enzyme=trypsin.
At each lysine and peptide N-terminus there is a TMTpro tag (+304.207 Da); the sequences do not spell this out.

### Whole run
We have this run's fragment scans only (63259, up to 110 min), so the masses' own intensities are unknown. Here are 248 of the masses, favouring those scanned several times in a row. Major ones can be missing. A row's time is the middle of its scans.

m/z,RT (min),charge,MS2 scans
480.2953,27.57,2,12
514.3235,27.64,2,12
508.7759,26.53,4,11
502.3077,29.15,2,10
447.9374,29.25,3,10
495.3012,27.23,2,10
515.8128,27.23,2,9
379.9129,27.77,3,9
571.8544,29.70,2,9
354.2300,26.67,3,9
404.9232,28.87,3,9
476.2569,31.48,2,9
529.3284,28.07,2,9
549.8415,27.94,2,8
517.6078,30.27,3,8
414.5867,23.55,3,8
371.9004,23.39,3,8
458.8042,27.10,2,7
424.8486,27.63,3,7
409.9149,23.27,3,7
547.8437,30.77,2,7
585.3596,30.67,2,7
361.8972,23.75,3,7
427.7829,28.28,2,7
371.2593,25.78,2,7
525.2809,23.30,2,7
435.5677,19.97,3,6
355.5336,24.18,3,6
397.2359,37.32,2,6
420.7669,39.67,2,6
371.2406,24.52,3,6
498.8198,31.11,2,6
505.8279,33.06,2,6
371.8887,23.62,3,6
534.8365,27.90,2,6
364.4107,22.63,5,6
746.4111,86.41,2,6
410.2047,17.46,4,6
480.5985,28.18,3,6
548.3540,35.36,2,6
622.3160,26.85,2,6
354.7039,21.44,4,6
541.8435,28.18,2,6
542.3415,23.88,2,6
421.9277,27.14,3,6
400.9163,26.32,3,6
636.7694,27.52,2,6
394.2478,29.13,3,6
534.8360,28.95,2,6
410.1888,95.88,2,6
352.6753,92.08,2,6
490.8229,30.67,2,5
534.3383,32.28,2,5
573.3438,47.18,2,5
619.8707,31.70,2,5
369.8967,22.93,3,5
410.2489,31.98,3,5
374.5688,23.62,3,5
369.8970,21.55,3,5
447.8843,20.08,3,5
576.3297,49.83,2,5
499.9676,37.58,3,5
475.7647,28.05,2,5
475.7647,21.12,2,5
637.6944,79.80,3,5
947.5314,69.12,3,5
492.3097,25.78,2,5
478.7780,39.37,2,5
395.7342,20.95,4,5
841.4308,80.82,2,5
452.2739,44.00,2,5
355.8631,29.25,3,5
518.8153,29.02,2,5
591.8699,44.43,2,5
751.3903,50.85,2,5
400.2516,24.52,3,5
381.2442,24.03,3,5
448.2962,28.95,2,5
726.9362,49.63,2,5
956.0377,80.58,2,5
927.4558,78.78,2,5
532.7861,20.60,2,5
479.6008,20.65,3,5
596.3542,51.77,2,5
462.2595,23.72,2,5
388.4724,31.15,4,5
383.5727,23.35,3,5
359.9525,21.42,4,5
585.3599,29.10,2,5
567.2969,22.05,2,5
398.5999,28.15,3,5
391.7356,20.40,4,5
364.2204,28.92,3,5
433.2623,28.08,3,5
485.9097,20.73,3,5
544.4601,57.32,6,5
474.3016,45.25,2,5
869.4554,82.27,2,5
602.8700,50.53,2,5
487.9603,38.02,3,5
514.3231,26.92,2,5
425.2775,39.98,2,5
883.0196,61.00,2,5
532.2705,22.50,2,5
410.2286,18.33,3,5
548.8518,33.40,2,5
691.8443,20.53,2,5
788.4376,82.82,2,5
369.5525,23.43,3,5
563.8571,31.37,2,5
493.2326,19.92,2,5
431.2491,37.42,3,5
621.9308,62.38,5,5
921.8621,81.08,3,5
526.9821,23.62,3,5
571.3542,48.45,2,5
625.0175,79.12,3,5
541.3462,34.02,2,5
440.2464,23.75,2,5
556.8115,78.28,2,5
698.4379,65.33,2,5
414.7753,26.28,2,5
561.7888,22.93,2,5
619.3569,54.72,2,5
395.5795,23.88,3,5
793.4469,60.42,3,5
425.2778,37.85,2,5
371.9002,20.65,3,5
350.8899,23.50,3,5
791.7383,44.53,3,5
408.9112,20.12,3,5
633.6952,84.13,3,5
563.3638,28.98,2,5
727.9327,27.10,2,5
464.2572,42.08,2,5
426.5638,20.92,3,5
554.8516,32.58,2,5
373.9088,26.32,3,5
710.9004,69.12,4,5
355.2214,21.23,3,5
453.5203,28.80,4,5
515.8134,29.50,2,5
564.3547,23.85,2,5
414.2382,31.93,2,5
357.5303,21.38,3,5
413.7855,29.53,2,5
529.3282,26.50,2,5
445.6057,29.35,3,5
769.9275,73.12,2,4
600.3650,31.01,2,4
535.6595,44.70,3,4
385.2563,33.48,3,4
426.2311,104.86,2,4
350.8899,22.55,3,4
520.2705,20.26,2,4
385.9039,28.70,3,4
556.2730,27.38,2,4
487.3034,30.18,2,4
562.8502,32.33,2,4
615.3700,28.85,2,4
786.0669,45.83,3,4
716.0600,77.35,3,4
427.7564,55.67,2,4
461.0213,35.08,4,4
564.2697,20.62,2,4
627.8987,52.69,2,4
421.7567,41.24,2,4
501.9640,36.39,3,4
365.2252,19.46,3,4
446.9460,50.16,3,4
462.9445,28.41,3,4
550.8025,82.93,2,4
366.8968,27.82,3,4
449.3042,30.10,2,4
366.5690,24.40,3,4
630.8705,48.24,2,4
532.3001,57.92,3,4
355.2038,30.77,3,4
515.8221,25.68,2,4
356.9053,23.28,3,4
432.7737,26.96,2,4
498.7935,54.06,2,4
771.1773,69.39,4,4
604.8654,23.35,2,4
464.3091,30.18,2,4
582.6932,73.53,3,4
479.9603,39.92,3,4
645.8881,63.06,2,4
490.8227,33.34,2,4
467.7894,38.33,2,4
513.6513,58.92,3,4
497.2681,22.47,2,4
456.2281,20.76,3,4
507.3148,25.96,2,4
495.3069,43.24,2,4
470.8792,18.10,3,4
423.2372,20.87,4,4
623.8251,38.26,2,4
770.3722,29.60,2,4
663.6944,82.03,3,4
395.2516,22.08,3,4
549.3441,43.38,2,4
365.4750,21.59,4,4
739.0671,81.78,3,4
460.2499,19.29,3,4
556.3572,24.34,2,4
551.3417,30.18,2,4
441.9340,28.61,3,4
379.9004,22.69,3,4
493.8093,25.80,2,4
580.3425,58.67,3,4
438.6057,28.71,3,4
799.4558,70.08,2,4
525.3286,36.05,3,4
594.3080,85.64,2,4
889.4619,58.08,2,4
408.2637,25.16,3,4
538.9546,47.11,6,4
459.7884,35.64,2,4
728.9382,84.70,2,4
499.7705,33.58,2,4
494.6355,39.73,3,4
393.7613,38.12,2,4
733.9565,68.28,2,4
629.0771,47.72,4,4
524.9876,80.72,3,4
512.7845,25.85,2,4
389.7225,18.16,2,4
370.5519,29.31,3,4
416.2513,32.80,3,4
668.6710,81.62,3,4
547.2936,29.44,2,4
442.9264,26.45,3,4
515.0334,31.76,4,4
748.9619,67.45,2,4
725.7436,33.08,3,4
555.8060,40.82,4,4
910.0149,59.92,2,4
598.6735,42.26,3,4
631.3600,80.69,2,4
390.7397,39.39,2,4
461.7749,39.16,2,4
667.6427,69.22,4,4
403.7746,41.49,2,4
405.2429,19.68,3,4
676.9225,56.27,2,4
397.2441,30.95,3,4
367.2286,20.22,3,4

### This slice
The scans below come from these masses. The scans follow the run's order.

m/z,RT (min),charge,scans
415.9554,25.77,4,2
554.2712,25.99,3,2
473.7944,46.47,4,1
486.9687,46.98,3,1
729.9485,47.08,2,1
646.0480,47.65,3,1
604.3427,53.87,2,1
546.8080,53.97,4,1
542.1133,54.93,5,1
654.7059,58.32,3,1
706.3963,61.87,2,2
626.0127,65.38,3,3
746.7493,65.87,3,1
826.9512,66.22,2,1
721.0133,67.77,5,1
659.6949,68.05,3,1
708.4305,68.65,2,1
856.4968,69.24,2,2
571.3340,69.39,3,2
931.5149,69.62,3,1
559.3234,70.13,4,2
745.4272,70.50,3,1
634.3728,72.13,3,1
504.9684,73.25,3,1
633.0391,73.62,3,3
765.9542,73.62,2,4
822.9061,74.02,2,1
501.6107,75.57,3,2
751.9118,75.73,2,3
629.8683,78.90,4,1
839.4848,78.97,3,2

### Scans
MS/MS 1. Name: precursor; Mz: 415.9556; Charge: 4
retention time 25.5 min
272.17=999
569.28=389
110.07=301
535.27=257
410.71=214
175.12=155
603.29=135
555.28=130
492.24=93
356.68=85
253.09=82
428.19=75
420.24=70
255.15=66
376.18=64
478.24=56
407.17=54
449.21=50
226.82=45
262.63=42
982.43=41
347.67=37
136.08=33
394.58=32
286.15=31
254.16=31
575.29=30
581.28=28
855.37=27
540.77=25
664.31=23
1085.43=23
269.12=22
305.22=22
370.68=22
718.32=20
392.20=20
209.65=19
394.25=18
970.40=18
Fragment assignments: 110.07 [immonium H] | 136.08 [immonium Y] | 175.12 [y(1)] | 253.09 [internal HD] | 254.16 [y(2)-H2O] | 255.15 [y(2)-NH3] | 262.63 [y(4)++] | 272.17 [y(2)] | 286.15 [internal ER] | 305.22 [intact tag] | 376.18 [y(9)+++] | 407.17 [internal PGHD] | 410.71 [b(4)++] | 420.24 [b(1)] | 449.21 [internal ERY] | 492.24 [b(5)++] | 535.27 [b(2)] | 540.77 [b(6)++] | 569.28 [b(7)++] | 581.28 [y(5)] | 664.31 [b(3)]
Interpretation: DDERYPGHDPR
P(correct): 99%

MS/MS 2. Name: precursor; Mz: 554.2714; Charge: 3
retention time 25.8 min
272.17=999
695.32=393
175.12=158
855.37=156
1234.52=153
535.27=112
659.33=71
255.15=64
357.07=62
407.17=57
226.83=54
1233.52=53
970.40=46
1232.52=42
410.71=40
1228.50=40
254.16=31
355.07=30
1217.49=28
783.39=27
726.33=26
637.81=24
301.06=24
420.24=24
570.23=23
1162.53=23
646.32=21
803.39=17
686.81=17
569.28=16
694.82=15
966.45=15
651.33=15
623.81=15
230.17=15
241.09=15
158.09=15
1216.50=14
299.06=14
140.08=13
Same neutral mass as scan 1, at another charge and at about the same time. Recurring here: scan 1's b(1), b(2), b(4)++, b(7)++, y(1) and y(2).
Fragment assignments: 158.09 [y(1)-NH3] | 175.12 [y(1)] | 254.16 [y(2)-H2O] | 255.15 [y(2)-NH3] | 272.17 [y(2)] | 407.17 [internal PGHD] | 410.71 [b(4)++] | 420.24 [b(1)] | 535.27 [b(2)] | 569.28 [b(7)++] | 637.81 [b(8)++] | 686.81 [b(9)-NH3++] | 695.32 [b(9)++] | 803.39 [b(4)-NH3] | 966.45 [b(5)-NH3]
Interpretation: DDERYPGHDPR
P(correct): 99%

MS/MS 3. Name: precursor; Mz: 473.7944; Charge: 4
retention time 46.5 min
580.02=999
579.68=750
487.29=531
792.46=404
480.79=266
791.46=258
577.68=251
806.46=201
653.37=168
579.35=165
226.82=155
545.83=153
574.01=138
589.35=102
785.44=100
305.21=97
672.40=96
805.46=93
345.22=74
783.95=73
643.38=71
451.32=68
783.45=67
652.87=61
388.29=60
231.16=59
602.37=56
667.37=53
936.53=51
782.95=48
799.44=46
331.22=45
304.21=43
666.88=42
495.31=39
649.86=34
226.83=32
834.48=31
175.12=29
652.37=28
Fragment assignments: 231.16 [b(1)++] | 304.21 [y(2)++] | 305.21 [intact tag] | 345.22 [b(3)++] | 451.32 [y(1)] | 480.79 [b(6)++] | 495.31 [y(6)++] | 545.83 [y(7)++] | 602.37 [y(8)++] | 643.38 [b(9)++] | 672.40 [b(3)-NH3]
Interpretation: RVEITGPVERK
P(correct): 99%

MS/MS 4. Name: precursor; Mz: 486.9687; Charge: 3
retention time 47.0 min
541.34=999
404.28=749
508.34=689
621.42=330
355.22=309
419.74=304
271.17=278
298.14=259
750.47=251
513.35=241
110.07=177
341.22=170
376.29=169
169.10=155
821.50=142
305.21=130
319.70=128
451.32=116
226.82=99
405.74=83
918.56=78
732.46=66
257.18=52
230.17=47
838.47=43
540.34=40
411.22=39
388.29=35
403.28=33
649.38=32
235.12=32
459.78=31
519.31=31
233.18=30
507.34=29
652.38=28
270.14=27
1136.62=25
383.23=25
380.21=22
Fragment assignments: 110.07 [immonium H] | 169.10 [internal PA] | 235.12 [internal HP] | 271.17 [b(2)++] | 298.14 [internal PAE] | 305.21 [intact tag] | 319.70 [b(3)++] | 355.22 [b(4)++] | 376.29 [a(1)] | 404.28 [b(1)] | 411.22 [internal PAEL] | 419.74 [b(5)++] | 451.32 [y(1)] | 459.78 [y(6)++] | 508.34 [y(2)] | 513.35 [a(2)] | 519.31 [y(7)-H2O++] | 541.34 [b(2)] | 621.42 [y(3)] | 732.46 [y(4)-H2O] | 750.47 [y(4)] | 821.50 [y(5)] | 838.47 [b(5)] | 918.56 [y(6)]
Interpretation: VHPAELGK
P(correct): 99%

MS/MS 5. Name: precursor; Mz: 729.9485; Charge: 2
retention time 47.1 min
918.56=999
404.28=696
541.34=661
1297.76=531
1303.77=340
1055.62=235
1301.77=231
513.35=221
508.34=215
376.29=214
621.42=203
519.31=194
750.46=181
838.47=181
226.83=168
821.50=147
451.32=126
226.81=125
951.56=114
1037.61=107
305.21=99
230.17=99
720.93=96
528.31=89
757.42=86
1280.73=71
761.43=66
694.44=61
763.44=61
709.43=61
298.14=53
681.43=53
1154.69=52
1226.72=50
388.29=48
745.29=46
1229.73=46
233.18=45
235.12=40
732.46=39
The same neutral mass as scan 4, in a different charge state and at about the same time. Shared peaks include scan 4's b(2), b(5), y(1), y(2), y(3), y(4), y(5) and y(6).
Fragment assignments: 235.12 [internal HP] | 298.14 [internal PAE] | 305.21 [intact tag] | 376.29 [a(1)] | 404.28 [b(1)] | 451.32 [y(1)] | 508.34 [y(2)] | 513.35 [a(2)] | 519.31 [y(7)-H2O++] | 528.31 [y(7)++] | 541.34 [b(2)] | 621.42 [y(3)] | 681.43 [a(4)] | 709.43 [b(4)] | 732.46 [y(4)-H2O] | 750.46 [y(4)] | 821.50 [y(5)] | 838.47 [b(5)] | 918.56 [y(6)] | 951.56 [b(6)] | 1037.61 [y(7)-H2O] | 1055.62 [y(7)]
Interpretation: VHPAELGK
P(correct): 99%

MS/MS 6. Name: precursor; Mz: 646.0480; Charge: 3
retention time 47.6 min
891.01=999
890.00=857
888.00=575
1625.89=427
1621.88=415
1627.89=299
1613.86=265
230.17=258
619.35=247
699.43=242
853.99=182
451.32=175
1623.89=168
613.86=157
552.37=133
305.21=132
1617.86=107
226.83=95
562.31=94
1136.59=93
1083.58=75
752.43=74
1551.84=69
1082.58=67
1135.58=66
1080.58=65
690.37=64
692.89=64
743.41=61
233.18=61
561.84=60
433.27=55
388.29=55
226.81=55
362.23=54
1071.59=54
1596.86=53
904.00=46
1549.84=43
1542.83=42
Fragment assignments: 305.21 [intact tag] | 362.23 [b(1)] | 433.27 [b(2)] | 451.32 [y(1)] | 552.37 [y(2)] | 561.84 [b(5)++] | 562.31 [b(3)] | 619.35 [b(6)++] | 690.37 [b(4)] | 692.89 [b(7)++] | 699.43 [y(3)] | 743.41 [b(8)++]
Interpretation: GAEQKDFTK
P(correct): 99%

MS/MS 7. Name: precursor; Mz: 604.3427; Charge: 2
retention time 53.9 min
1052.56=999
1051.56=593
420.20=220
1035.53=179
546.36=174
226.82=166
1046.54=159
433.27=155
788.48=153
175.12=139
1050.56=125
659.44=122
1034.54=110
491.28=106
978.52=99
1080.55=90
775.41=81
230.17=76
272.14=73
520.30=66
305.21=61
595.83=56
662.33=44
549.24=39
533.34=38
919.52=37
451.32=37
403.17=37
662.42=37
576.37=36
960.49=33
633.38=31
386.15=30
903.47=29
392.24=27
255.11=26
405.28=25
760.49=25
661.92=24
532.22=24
Fragment assignments: 175.12 [y(1)] | 272.14 [y(2)-NH3] | 305.21 [intact tag] | 403.17 [y(3)-NH3] | 405.28 [a(1)] | 420.20 [y(3)] | 433.27 [b(1)] | 532.22 [y(4)-NH3] | 546.36 [b(2)] | 549.24 [y(4)] | 595.83 [p-NH3++] | 659.44 [b(3)] | 662.33 [y(5)] | 760.49 [a(4)] | 775.41 [y(6)] | 788.48 [b(4)] | 919.52 [b(5)]
Interpretation: QLIEMNR
P(correct): 99%

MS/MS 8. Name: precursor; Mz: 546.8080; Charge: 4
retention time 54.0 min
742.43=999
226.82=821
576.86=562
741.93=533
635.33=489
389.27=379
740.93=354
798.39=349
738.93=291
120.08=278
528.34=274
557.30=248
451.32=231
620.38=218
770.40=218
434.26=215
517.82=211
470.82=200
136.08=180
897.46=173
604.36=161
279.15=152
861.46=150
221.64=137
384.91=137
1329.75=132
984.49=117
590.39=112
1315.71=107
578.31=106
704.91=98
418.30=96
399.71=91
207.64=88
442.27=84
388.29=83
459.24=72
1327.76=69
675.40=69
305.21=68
Fragment assignments: 120.08 [immonium F] | 136.08 [immonium Y] | 305.21 [intact tag] | 384.91 [y(5)+++] | 451.32 [y(1)] | 470.82 [y(3)++] | 528.34 [y(4)++] | 576.86 [y(5)++] | 578.31 [b(3)] | 620.38 [y(6)++] | 635.33 [b(4)] | 770.40 [a(5)] | 798.39 [b(5)]
Interpretation: SGEGYFSPDGKK
P(correct): 99%

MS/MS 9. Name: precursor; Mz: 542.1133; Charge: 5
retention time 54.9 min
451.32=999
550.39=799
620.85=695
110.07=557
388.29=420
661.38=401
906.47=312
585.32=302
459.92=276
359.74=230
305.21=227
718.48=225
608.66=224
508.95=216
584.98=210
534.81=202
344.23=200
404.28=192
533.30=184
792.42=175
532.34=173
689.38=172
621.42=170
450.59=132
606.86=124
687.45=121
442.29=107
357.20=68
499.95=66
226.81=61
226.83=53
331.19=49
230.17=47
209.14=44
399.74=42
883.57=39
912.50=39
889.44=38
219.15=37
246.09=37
Fragment assignments: 110.07 [immonium H] | 305.21 [intact tag] | 344.23 [y(3)++] | 442.29 [y(5)++] | 451.32 [y(1)] | 459.92 [b(7)+++] | 508.95 [b(8)+++] | 534.81 [b(4)++] | 550.39 [y(2)] | 584.98 [b(10)+++] | 585.32 [y(13)+++] | 608.66 [b(11)+++] | 620.85 [b(6)++] | 687.45 [y(3)] | 689.38 [b(7)++] | 883.57 [y(5)] | 912.50 [b(11)++]
Interpretation: SEKDTAHFVEAPVHVK
P(correct): 99%

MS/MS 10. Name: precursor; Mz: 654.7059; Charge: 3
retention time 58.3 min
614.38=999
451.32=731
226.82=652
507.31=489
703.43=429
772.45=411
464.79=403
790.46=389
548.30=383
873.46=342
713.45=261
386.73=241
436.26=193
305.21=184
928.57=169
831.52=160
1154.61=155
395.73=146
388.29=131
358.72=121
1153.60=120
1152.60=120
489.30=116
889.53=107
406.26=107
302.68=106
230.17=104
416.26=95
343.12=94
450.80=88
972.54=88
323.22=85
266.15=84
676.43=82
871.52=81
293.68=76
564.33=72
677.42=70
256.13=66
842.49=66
Fragment assignments: 305.21 [intact tag] | 406.26 [b(1)] | 451.32 [y(1)] | 489.30 [b(2)-H2O] | 507.31 [b(2)] | 614.38 [y(2)] | 703.43 [b(4)] | 713.45 [y(3)] | 772.45 [b(5)-H2O] | 790.46 [b(5)] | 842.49 [y(4)] | 871.52 [b(6)-H2O] | 889.53 [b(6)]
Interpretation: TTPVSVSGSEVYK
P(correct): 99%

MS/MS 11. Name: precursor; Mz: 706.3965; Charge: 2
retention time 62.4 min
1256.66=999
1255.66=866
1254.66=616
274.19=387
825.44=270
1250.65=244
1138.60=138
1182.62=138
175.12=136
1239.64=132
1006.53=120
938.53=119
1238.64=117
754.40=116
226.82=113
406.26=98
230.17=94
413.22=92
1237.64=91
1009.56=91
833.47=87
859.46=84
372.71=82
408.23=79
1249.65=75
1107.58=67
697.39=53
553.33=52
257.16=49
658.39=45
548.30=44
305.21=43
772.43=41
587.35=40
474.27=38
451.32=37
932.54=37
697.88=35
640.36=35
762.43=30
Fragment assignments: 175.12 [y(1)] | 257.16 [y(2)-NH3] | 274.19 [y(2)] | 305.21 [intact tag] | 406.26 [b(1)] | 474.27 [y(4)] | 553.33 [b(2)] | 587.35 [y(5)] | 640.36 [b(3)] | 658.39 [y(6)] | 697.39 [p-H2O++] | 697.88 [p-NH3++] | 754.40 [b(4)] | 772.43 [y(7)] | 825.44 [b(5)] | 859.46 [y(8)] | 938.53 [b(6)] | 1006.53 [y(9)] | 1009.56 [b(7)] | 1138.60 [b(8)]
Interpretation: TFSNAIAEVR
P(correct): 99%

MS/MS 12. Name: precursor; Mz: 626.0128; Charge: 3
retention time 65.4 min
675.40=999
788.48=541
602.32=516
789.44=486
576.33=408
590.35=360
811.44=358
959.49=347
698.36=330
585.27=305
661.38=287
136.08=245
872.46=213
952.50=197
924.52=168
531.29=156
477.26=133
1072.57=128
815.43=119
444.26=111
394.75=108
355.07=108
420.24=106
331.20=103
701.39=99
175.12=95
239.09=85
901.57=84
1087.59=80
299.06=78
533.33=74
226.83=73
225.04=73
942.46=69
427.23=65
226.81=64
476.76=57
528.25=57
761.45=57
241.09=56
Fragment assignments: 136.08 [immonium Y] | 175.12 [y(1)] | 420.24 [b(1)] | 528.25 [y(4)] | 533.33 [b(2)] | 585.27 [y(5)] | 590.35 [b(3)] | 661.38 [b(4)] | 698.36 [y(6)] | 761.45 [a(5)] | 789.44 [b(5)] | 811.44 [y(7)] | 924.52 [y(8)] | 952.50 [b(6)] | 1087.59 [y(9)]
Interpretation: DIGAQYIIIGHSER
P(correct): 99%

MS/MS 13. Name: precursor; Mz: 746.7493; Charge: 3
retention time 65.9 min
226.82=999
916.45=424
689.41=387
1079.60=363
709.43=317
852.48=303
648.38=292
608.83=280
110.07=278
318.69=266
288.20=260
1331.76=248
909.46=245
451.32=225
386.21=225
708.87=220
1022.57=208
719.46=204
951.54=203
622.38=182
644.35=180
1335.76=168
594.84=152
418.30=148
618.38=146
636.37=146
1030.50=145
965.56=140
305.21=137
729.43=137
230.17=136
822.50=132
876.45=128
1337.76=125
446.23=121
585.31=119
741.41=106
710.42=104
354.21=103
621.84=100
Fragment assignments: 110.07 [immonium H] | 305.21 [intact tag] | 451.32 [y(1)] | 608.83 [b(8)++] | 618.38 [b(3)] | 622.38 [y(3)] | 644.35 [b(9)++] | 689.41 [b(4)] | 708.87 [b(10)++] | 822.50 [y(5)] | 852.48 [b(5)] | 951.54 [y(6)] | 965.56 [b(6)] | 1022.57 [y(7)] | 1079.60 [b(7)]
Interpretation: AELAYLNHAELSGNK
P(correct): 99%

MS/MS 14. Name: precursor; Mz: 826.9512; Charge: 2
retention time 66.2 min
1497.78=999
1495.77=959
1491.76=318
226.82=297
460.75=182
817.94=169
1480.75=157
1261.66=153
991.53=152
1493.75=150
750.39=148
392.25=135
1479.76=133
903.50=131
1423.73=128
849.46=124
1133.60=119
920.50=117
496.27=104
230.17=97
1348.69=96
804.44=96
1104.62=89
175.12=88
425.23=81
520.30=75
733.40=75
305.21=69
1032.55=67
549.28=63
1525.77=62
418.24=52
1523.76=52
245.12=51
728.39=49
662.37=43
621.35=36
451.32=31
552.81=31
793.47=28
Fragment assignments: 175.12 [y(1)] | 245.12 [y(2)-NH3] | 305.21 [intact tag] | 392.25 [b(1)] | 418.24 [y(4)] | 520.30 [b(2)] | 549.28 [y(5)] | 621.35 [b(3)] | 662.37 [y(6)] | 733.40 [y(7)] | 750.39 [b(4)] | 804.44 [y(8)] | 817.94 [p-H2O++] | 849.46 [b(5)] | 903.50 [y(9)] | 920.50 [b(6)] | 991.53 [b(7)] | 1032.55 [y(10)] | 1104.62 [b(8)] | 1133.60 [y(11)] | 1261.66 [y(12)]
Interpretation: SQTEVAAIMGVSR
P(correct): 99%

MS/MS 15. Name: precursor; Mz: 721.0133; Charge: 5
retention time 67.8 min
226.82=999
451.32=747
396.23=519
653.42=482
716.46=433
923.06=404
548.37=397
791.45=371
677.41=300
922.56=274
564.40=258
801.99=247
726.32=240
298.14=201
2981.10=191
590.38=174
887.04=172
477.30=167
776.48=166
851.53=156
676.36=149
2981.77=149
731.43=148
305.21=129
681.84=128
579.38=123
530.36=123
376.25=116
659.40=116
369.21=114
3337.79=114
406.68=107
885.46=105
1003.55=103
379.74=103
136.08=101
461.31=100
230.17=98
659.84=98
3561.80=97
Fragment assignments: 298.14 [internal PEA] | 305.21 [intact tag] | 369.21 [internal APVT] | 396.23 [y(4)++] | 451.32 [y(1)] | 477.30 [b(2)] | 530.36 [internal PK] | 548.37 [a(3)] | 579.38 [y(2)] | 653.42 [b(7)++] | 659.40 [b(4)-H2O] | 659.84 [y(9)++] | 677.41 [b(4)] | 776.48 [b(5)] | 791.45 [y(4)] | 801.99 [b(10)++] | 851.53 [b(11)++] | 887.04 [b(12)++] | 922.56 [b(13)++] | 923.06 [b(13)++ 13C] | 1003.55 [y(6)-H2O]
Interpretation: TAVTVPKPEAVAAPVTAAPAEETPDQK
P(correct): 90%

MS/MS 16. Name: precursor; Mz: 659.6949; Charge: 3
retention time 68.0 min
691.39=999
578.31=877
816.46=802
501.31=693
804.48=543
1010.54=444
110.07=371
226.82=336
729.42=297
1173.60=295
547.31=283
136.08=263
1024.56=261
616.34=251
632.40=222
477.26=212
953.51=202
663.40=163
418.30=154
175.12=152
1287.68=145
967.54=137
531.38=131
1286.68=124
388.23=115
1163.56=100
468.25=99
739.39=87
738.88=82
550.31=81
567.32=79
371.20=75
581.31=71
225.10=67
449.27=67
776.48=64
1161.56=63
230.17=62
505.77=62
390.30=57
Fragment assignments: 110.07 [immonium H] | 136.08 [immonium Y] | 175.12 [y(1)] | 225.10 [internal HS] | 371.20 [y(4)-NH3] | 388.23 [y(4)] | 449.27 [b(2)] | 468.25 [y(9)-H2O++] | 477.26 [y(9)++] | 501.31 [y(5)] | 505.77 [y(10)++] | 550.31 [a(3)] | 578.31 [b(3)] | 581.31 [b(8)++] | 616.34 [y(6)] | 663.40 [a(4)] | 691.39 [b(4)] | 729.42 [y(7)] | 738.88 [b(11)++] | 739.39 [b(11)++ 13C] | 776.48 [a(5)] | 804.48 [b(5)] | 816.46 [y(8)] | 953.51 [y(9)] | 967.54 [b(6)] | 1010.54 [y(10)] | 1024.56 [b(7)] | 1173.60 [y(11)] | 1286.68 [y(12)] | 1287.68 [y(12) 13C]
Interpretation: GSEILYGHSLDIGGVR
P(correct): 99%

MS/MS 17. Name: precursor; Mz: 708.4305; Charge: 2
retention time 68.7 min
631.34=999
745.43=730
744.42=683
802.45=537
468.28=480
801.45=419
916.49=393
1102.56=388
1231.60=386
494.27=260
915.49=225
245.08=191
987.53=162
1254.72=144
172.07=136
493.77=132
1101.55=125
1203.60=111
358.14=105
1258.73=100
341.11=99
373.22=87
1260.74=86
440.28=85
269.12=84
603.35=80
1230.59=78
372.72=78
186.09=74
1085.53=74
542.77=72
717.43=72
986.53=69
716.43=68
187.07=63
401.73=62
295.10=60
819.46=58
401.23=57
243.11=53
Fragment assignments: 801.45 [b(5)-H2O] | 819.46 [b(5)]
Interpretation: SLGEQIPLVR
P(correct): 60%

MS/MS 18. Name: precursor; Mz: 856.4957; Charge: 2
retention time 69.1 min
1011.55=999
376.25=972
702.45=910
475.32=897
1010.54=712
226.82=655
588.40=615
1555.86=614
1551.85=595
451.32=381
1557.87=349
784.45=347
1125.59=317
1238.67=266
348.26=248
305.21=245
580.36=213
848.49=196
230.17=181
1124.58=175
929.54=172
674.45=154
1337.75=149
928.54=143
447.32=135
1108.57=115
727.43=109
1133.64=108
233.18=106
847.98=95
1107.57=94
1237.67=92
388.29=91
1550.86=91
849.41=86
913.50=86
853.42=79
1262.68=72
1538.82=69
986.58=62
Fragment assignments: 305.21 [intact tag] | 348.26 [a(1)] | 376.25 [b(1)] | 447.32 [a(2)] | 451.32 [y(1)] | 475.32 [b(2)] | 580.36 [y(2)] | 588.40 [b(3)] | 674.45 [a(4)] | 702.45 [b(4)] | 727.43 [y(3)] | 784.45 [y(4)] | 847.98 [p-NH3++] | 913.50 [y(5)] | 928.54 [b(6)] | 1010.54 [y(6)] | 1124.58 [y(7)] | 1237.67 [y(8)]
Interpretation: AVLNPEGFEK
P(correct): 99%

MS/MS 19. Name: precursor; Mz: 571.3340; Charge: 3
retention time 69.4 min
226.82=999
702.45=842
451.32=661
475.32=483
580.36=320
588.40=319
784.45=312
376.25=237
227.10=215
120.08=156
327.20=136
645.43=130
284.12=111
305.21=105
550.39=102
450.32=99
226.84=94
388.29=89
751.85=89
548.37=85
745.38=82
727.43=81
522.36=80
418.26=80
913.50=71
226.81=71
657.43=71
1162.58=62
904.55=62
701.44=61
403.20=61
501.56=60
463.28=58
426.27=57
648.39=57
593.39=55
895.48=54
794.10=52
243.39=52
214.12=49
The same neutral mass as scan 18, in a different charge state and at about the same time. Shared peaks include scan 18's b(2), b(3), b(4), y(1), y(2), y(3), y(4) and y(5).
Fragment assignments: 120.08 [immonium F] | 227.10 [internal PE] | 284.12 [internal PEG] | 305.21 [intact tag] | 327.20 [internal VLN] | 376.25 [b(1)] | 451.32 [y(1)] | 475.32 [b(2)] | 580.36 [y(2)] | 588.40 [b(3)] | 702.45 [b(4)] | 727.43 [y(3)] | 784.45 [y(4)] | 895.48 [y(5)-H2O] | 913.50 [y(5)]
Interpretation: AVLNPEGFEK
P(correct): 99%

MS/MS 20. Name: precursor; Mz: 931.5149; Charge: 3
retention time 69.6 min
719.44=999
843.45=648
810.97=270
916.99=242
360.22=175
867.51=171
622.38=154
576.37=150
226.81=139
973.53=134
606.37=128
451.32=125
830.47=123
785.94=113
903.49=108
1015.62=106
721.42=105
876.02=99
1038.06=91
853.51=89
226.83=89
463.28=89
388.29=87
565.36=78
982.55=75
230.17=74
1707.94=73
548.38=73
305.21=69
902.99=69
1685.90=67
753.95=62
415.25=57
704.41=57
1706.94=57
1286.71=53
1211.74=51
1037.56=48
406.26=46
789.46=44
Fragment assignments: 305.21 [intact tag] | 360.22 [y(4)++] | 451.32 [y(1)] | 565.36 [y(2)] | 606.37 [b(9)++] | 622.38 [y(3)] | 719.44 [y(4)] | 721.42 [b(11)++] | 785.94 [b(12)++] | 830.47 [y(5)-NH3] | 843.45 [b(13)++] | 916.99 [b(14)++] | 973.53 [b(15)++] | 1015.62 [b(7)] | 1037.56 [b(16)++] | 1038.06 [b(16)++ 13C] | 1211.74 [b(9)] | 1685.90 [b(13)]
Interpretation: RVTPVGTPVTEEDFLQPGNK
P(correct): 99%

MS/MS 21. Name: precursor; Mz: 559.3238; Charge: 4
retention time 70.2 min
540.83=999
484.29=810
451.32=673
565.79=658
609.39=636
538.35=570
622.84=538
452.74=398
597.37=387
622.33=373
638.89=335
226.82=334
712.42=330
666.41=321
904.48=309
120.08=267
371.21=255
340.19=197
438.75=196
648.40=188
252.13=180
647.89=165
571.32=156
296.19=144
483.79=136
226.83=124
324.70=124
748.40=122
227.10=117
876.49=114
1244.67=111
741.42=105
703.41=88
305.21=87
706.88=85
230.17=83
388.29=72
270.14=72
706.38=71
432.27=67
Fragment assignments: 252.13 [internal PAT-H2O] | 270.14 [internal PAT] | 296.19 [y(3)-H2O++] | 305.21 [intact tag] | 340.19 [internal PEL] | 371.21 [b(4)++] | 451.32 [y(1)] | 452.74 [b(5)++] | 538.35 [y(2)] | 565.79 [b(7)++] | 571.32 [b(2)] | 609.39 [y(3)] | 622.33 [b(8)++] | 622.84 [b(8)++ 13C] | 706.38 [b(10)++] | 706.88 [b(10)++ 13C] | 741.42 [b(4)] | 876.49 [a(5)] | 904.48 [b(5)]
Interpretation: EHLGYPELPATIASK
P(correct): 99%

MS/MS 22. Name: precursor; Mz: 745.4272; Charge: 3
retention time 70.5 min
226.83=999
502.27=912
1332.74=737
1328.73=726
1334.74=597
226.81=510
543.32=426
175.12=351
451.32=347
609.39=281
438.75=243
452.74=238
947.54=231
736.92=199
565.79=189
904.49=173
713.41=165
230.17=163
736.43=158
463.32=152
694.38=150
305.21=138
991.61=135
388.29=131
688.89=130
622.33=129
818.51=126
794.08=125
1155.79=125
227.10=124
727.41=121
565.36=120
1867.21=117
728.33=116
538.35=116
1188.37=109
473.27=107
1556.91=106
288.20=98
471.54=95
Same neutral mass as scan 21, at another charge and at about the same time. The peaks in common include scan 21's b(5), b(5)++, b(7)++, b(8)++, y(1), y(2) and y(3).
Fragment assignments: 305.21 [intact tag] | 451.32 [y(1)] | 452.74 [b(5)++] | 538.35 [y(2)] | 543.32 [a(2)] | 565.79 [b(7)++] | 609.39 [y(3)] | 622.33 [b(8)++] | 904.49 [b(5)] | 991.61 [y(7)]
Interpretation: EHLGYPELPATIASK
P(correct): 90%

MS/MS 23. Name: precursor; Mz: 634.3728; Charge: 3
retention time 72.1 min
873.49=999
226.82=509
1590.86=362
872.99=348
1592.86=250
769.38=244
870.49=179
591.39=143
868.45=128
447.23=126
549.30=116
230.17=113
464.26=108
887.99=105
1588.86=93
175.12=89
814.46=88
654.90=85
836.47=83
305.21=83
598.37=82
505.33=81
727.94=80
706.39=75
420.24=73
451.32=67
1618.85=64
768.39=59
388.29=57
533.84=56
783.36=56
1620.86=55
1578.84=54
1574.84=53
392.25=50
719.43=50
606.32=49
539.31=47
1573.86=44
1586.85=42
Fragment assignments: 175.12 [y(1)] | 305.21 [intact tag] | 392.25 [b(1)] | 447.23 [y(3)-NH3] | 464.26 [y(3)] | 505.33 [b(2)] | 533.84 [b(4)++] | 598.37 [b(5)++] | 654.90 [b(6)++] | 706.39 [y(5)] | 719.43 [b(7)++] | 814.46 [b(8)++]
Interpretation: SIEKELEW(+3.99)VR
P(correct): 90%

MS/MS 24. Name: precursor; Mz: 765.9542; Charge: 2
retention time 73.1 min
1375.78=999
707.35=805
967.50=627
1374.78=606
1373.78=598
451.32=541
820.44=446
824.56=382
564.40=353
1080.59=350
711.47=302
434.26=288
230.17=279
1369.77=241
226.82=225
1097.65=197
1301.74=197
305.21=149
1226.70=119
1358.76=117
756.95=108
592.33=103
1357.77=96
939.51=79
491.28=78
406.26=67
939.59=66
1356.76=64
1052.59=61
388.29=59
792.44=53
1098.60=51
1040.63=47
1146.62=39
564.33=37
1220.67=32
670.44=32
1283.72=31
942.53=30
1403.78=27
Fragment assignments: 305.21 [intact tag] | 406.26 [a(1)] | 434.26 [b(1)] | 451.32 [y(1)] | 491.28 [b(2)] | 564.33 [a(3)] | 564.40 [y(2)] | 592.33 [b(3)] | 707.35 [b(4)] | 711.47 [y(3)] | 756.95 [p-H2O++] | 792.44 [a(5)] | 820.44 [b(5)] | 824.56 [y(4)] | 939.51 [a(6)] | 939.59 [y(5)] | 967.50 [b(6)] | 1040.63 [y(6)] | 1052.59 [a(7)] | 1080.59 [b(7)] | 1097.65 [y(7)]
Interpretation: EGTDLFLK
P(correct): 99%

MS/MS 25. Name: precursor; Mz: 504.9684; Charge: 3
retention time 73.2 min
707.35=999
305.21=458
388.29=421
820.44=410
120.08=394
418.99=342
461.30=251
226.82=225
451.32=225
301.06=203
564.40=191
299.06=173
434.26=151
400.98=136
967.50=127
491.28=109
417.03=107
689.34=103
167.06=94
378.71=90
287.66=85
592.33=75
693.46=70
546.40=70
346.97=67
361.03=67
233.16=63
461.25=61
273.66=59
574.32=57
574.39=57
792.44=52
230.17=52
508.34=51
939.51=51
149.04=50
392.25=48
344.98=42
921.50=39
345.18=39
Fragment assignments: -
Interpretation: no reliable match

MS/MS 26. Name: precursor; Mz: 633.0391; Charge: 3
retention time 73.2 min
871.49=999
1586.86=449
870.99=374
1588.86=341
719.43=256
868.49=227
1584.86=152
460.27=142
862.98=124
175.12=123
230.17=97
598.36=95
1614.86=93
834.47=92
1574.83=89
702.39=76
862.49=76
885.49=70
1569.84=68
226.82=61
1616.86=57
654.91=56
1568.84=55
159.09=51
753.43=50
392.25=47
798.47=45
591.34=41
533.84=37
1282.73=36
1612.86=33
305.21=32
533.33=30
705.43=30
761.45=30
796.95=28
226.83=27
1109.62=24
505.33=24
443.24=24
Against scan 23, the neutral mass is about 4.00 Da lighter. Shared peaks include that scan's b(1), b(2), b(4)++, b(5)++, b(6)++, b(7)++ and y(1). Moved by the same mass: scan 23's y(3) to 460.27, y(5) to 702.39.
Fragment assignments: 159.09 [immonium W] | 175.12 [y(1)] | 305.21 [intact tag] | 392.25 [b(1)] | 443.24 [y(3)-NH3] | 460.27 [y(3)] | 505.33 [b(2)] | 533.84 [b(4)++] | 598.36 [b(5)++] | 654.91 [b(6)++] | 702.39 [y(5)] | 719.43 [b(7)++] | 753.43 [y(9)++]
Interpretation: SIEKELEWVR
P(correct): 99%

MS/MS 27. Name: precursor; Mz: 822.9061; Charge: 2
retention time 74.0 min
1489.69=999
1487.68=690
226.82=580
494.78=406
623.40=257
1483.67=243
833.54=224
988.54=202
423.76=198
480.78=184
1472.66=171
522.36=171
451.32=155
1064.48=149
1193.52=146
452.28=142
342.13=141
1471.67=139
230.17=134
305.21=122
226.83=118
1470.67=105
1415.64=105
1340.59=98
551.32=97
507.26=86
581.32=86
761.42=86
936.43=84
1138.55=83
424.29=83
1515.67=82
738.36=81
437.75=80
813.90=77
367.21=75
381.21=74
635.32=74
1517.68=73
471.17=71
Fragment assignments: 305.21 [intact tag] | 424.29 [a(1)] | 452.28 [b(1)] | 507.26 [y(5)] | 581.32 [b(2)] | 635.32 [y(6)] | 813.90 [p-H2O++] | 936.43 [y(8)] | 1064.48 [y(9)] | 1138.55 [b(6)] | 1193.52 [y(10)]
Interpretation: FEQDWQGAFGR
P(correct): 90%

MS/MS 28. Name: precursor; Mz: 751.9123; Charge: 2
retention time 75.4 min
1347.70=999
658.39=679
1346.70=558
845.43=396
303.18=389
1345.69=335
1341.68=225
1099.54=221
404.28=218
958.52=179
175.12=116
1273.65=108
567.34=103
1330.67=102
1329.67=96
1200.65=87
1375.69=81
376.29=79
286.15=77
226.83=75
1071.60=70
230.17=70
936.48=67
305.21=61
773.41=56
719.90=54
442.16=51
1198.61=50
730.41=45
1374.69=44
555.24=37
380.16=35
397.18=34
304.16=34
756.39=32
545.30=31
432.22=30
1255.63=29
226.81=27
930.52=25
Fragment assignments: 175.12 [y(1)] | 286.15 [y(2)-NH3] | 303.18 [y(2)] | 305.21 [intact tag] | 376.29 [a(1)] | 404.28 [b(1)] | 432.22 [y(3)] | 442.16 [internal YYD] | 545.30 [y(4)] | 555.24 [internal YYDL] | 567.34 [b(2)] | 658.39 [y(5)] | 730.41 [b(3)] | 756.39 [y(6)-NH3] | 773.41 [y(6)] | 845.43 [b(4)] | 930.52 [a(5)] | 936.48 [y(7)] | 958.52 [b(5)] | 1071.60 [b(6)] | 1099.54 [y(8)] | 1200.65 [b(7)]
Interpretation: VYYDLLEQR
P(correct): 99%

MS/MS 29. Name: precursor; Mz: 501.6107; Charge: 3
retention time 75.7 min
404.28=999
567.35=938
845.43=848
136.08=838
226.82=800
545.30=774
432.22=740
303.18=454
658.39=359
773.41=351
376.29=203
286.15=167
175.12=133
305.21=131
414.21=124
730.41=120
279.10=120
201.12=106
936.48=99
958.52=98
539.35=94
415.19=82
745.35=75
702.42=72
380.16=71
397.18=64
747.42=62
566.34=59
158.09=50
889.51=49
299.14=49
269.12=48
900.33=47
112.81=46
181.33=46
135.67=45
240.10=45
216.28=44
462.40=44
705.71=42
The same neutral mass as scan 28, at another charge and at about the same time. Recurring here: that scan's b(5), y(1), y(2), y(3), y(4), y(5), y(6) and y(7).
Fragment assignments: 136.08 [immonium Y] | 158.09 [y(1)-NH3] | 175.12 [y(1)] | 279.10 [internal YD] | 286.15 [y(2)-NH3] | 303.18 [y(2)] | 305.21 [intact tag] | 376.29 [a(1)] | 404.28 [b(1)] | 414.21 [y(3)-H2O] | 415.19 [y(3)-NH3] | 432.22 [y(3)] | 539.35 [a(2)] | 545.30 [y(4)] | 567.35 [b(2)] | 658.39 [y(5)] | 702.42 [a(3)] | 730.41 [b(3)] | 773.41 [y(6)] | 845.43 [b(4)] | 936.48 [y(7)] | 958.52 [b(5)]
Interpretation: VYYDLLEQR
P(correct): 99%

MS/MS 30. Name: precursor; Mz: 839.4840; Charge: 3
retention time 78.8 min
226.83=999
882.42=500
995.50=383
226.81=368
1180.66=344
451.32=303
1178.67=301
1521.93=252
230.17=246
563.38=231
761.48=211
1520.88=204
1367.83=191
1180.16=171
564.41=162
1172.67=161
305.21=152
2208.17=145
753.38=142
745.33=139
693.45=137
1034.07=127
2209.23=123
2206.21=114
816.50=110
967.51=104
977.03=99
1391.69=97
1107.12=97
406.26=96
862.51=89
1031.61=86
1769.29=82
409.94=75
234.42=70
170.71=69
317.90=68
Fragment assignments: 305.21 [intact tag] | 406.26 [b(1)] | 451.32 [y(1)] | 563.38 [y(4)++] | 564.41 [y(2)] | 693.45 [y(3)] | 753.38 [b(3)] | 761.48 [y(8)++] | 882.42 [b(4)] | 967.51 [a(5)] | 977.03 [b(11)++] | 995.50 [b(5)] | 1391.69 [b(9)]
Interpretation: TW(+31.99)EEIPALDKELK
P(correct): 90%

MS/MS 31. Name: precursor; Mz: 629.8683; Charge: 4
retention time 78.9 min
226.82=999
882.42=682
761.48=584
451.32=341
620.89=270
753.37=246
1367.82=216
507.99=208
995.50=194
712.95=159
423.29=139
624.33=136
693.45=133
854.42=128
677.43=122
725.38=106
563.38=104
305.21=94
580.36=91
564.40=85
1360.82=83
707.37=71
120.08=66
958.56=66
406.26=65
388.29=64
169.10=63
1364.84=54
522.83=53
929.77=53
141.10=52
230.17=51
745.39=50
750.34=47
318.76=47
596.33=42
The same neutral mass as scan 30, in a different charge state and at about the same time. Recurring here: that scan's b(3), b(4), b(5), y(1), y(2), y(3), y(4)++ and y(8)++.
Fragment assignments: 141.10 [internal PA-CO] | 169.10 [internal PA] | 305.21 [intact tag] | 406.26 [b(1)] | 451.32 [y(1)] | 507.99 [y(8)+++] | 563.38 [y(4)++] | 564.40 [y(2)] | 596.33 [a(2)] | 620.89 [y(5)++] | 624.33 [b(2)] | 677.43 [y(6)++] | 693.45 [y(3)] | 712.95 [y(7)++] | 725.38 [a(3)] | 753.37 [b(3)] | 761.48 [y(8)++] | 854.42 [a(4)] | 882.42 [b(4)] | 958.56 [internal PALDKE] | 995.50 [b(5)]
Interpretation: TW(+31.99)EEIPALDKELK
P(correct): 90%

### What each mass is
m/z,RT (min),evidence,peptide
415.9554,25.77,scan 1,DDERYPGHDPR
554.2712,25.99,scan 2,DDERYPGHDPR
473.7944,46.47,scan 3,RVEITGPVERK
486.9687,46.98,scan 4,VHPAELGK
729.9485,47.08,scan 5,VHPAELGK
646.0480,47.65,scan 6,GAEQKDFTK
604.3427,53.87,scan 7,QLIEMNR
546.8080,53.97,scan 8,SGEGYFSPDGKK
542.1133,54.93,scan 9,SEKDTAHFVEAPVHVK
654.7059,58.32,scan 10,TTPVSVSGSEVYK
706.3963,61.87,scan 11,TFSNAIAEVR
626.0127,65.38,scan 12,DIGAQYIIIGHSER
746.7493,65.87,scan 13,AELAYLNHAELSGNK
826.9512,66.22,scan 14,SQTEVAAIMGVSR
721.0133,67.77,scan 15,TAVTVPKPEAVAAPVTAAPAEETPDQK
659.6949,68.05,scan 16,GSEILYGHSLDIGGVR
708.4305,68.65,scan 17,SLGEQIPLVR (uncertain)
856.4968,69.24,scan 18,AVLNPEGFEK
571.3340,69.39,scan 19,AVLNPEGFEK
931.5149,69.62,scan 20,RVTPVGTPVTEEDFLQPGNK
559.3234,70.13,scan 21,EHLGYPELPATIASK
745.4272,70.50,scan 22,EHLGYPELPATIASK
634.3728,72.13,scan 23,SIEKELEW(+3.99)VR
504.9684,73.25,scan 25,unknown
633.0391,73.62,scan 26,SIEKELEWVR
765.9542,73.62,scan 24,EGTDLFLK
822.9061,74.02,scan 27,FEQDWQGAFGR
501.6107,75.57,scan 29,VYYDLLEQR
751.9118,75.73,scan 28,VYYDLLEQR
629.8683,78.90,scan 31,TW(+31.99)EEIPALDKELK
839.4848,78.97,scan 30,TW(+31.99)EEIPALDKELK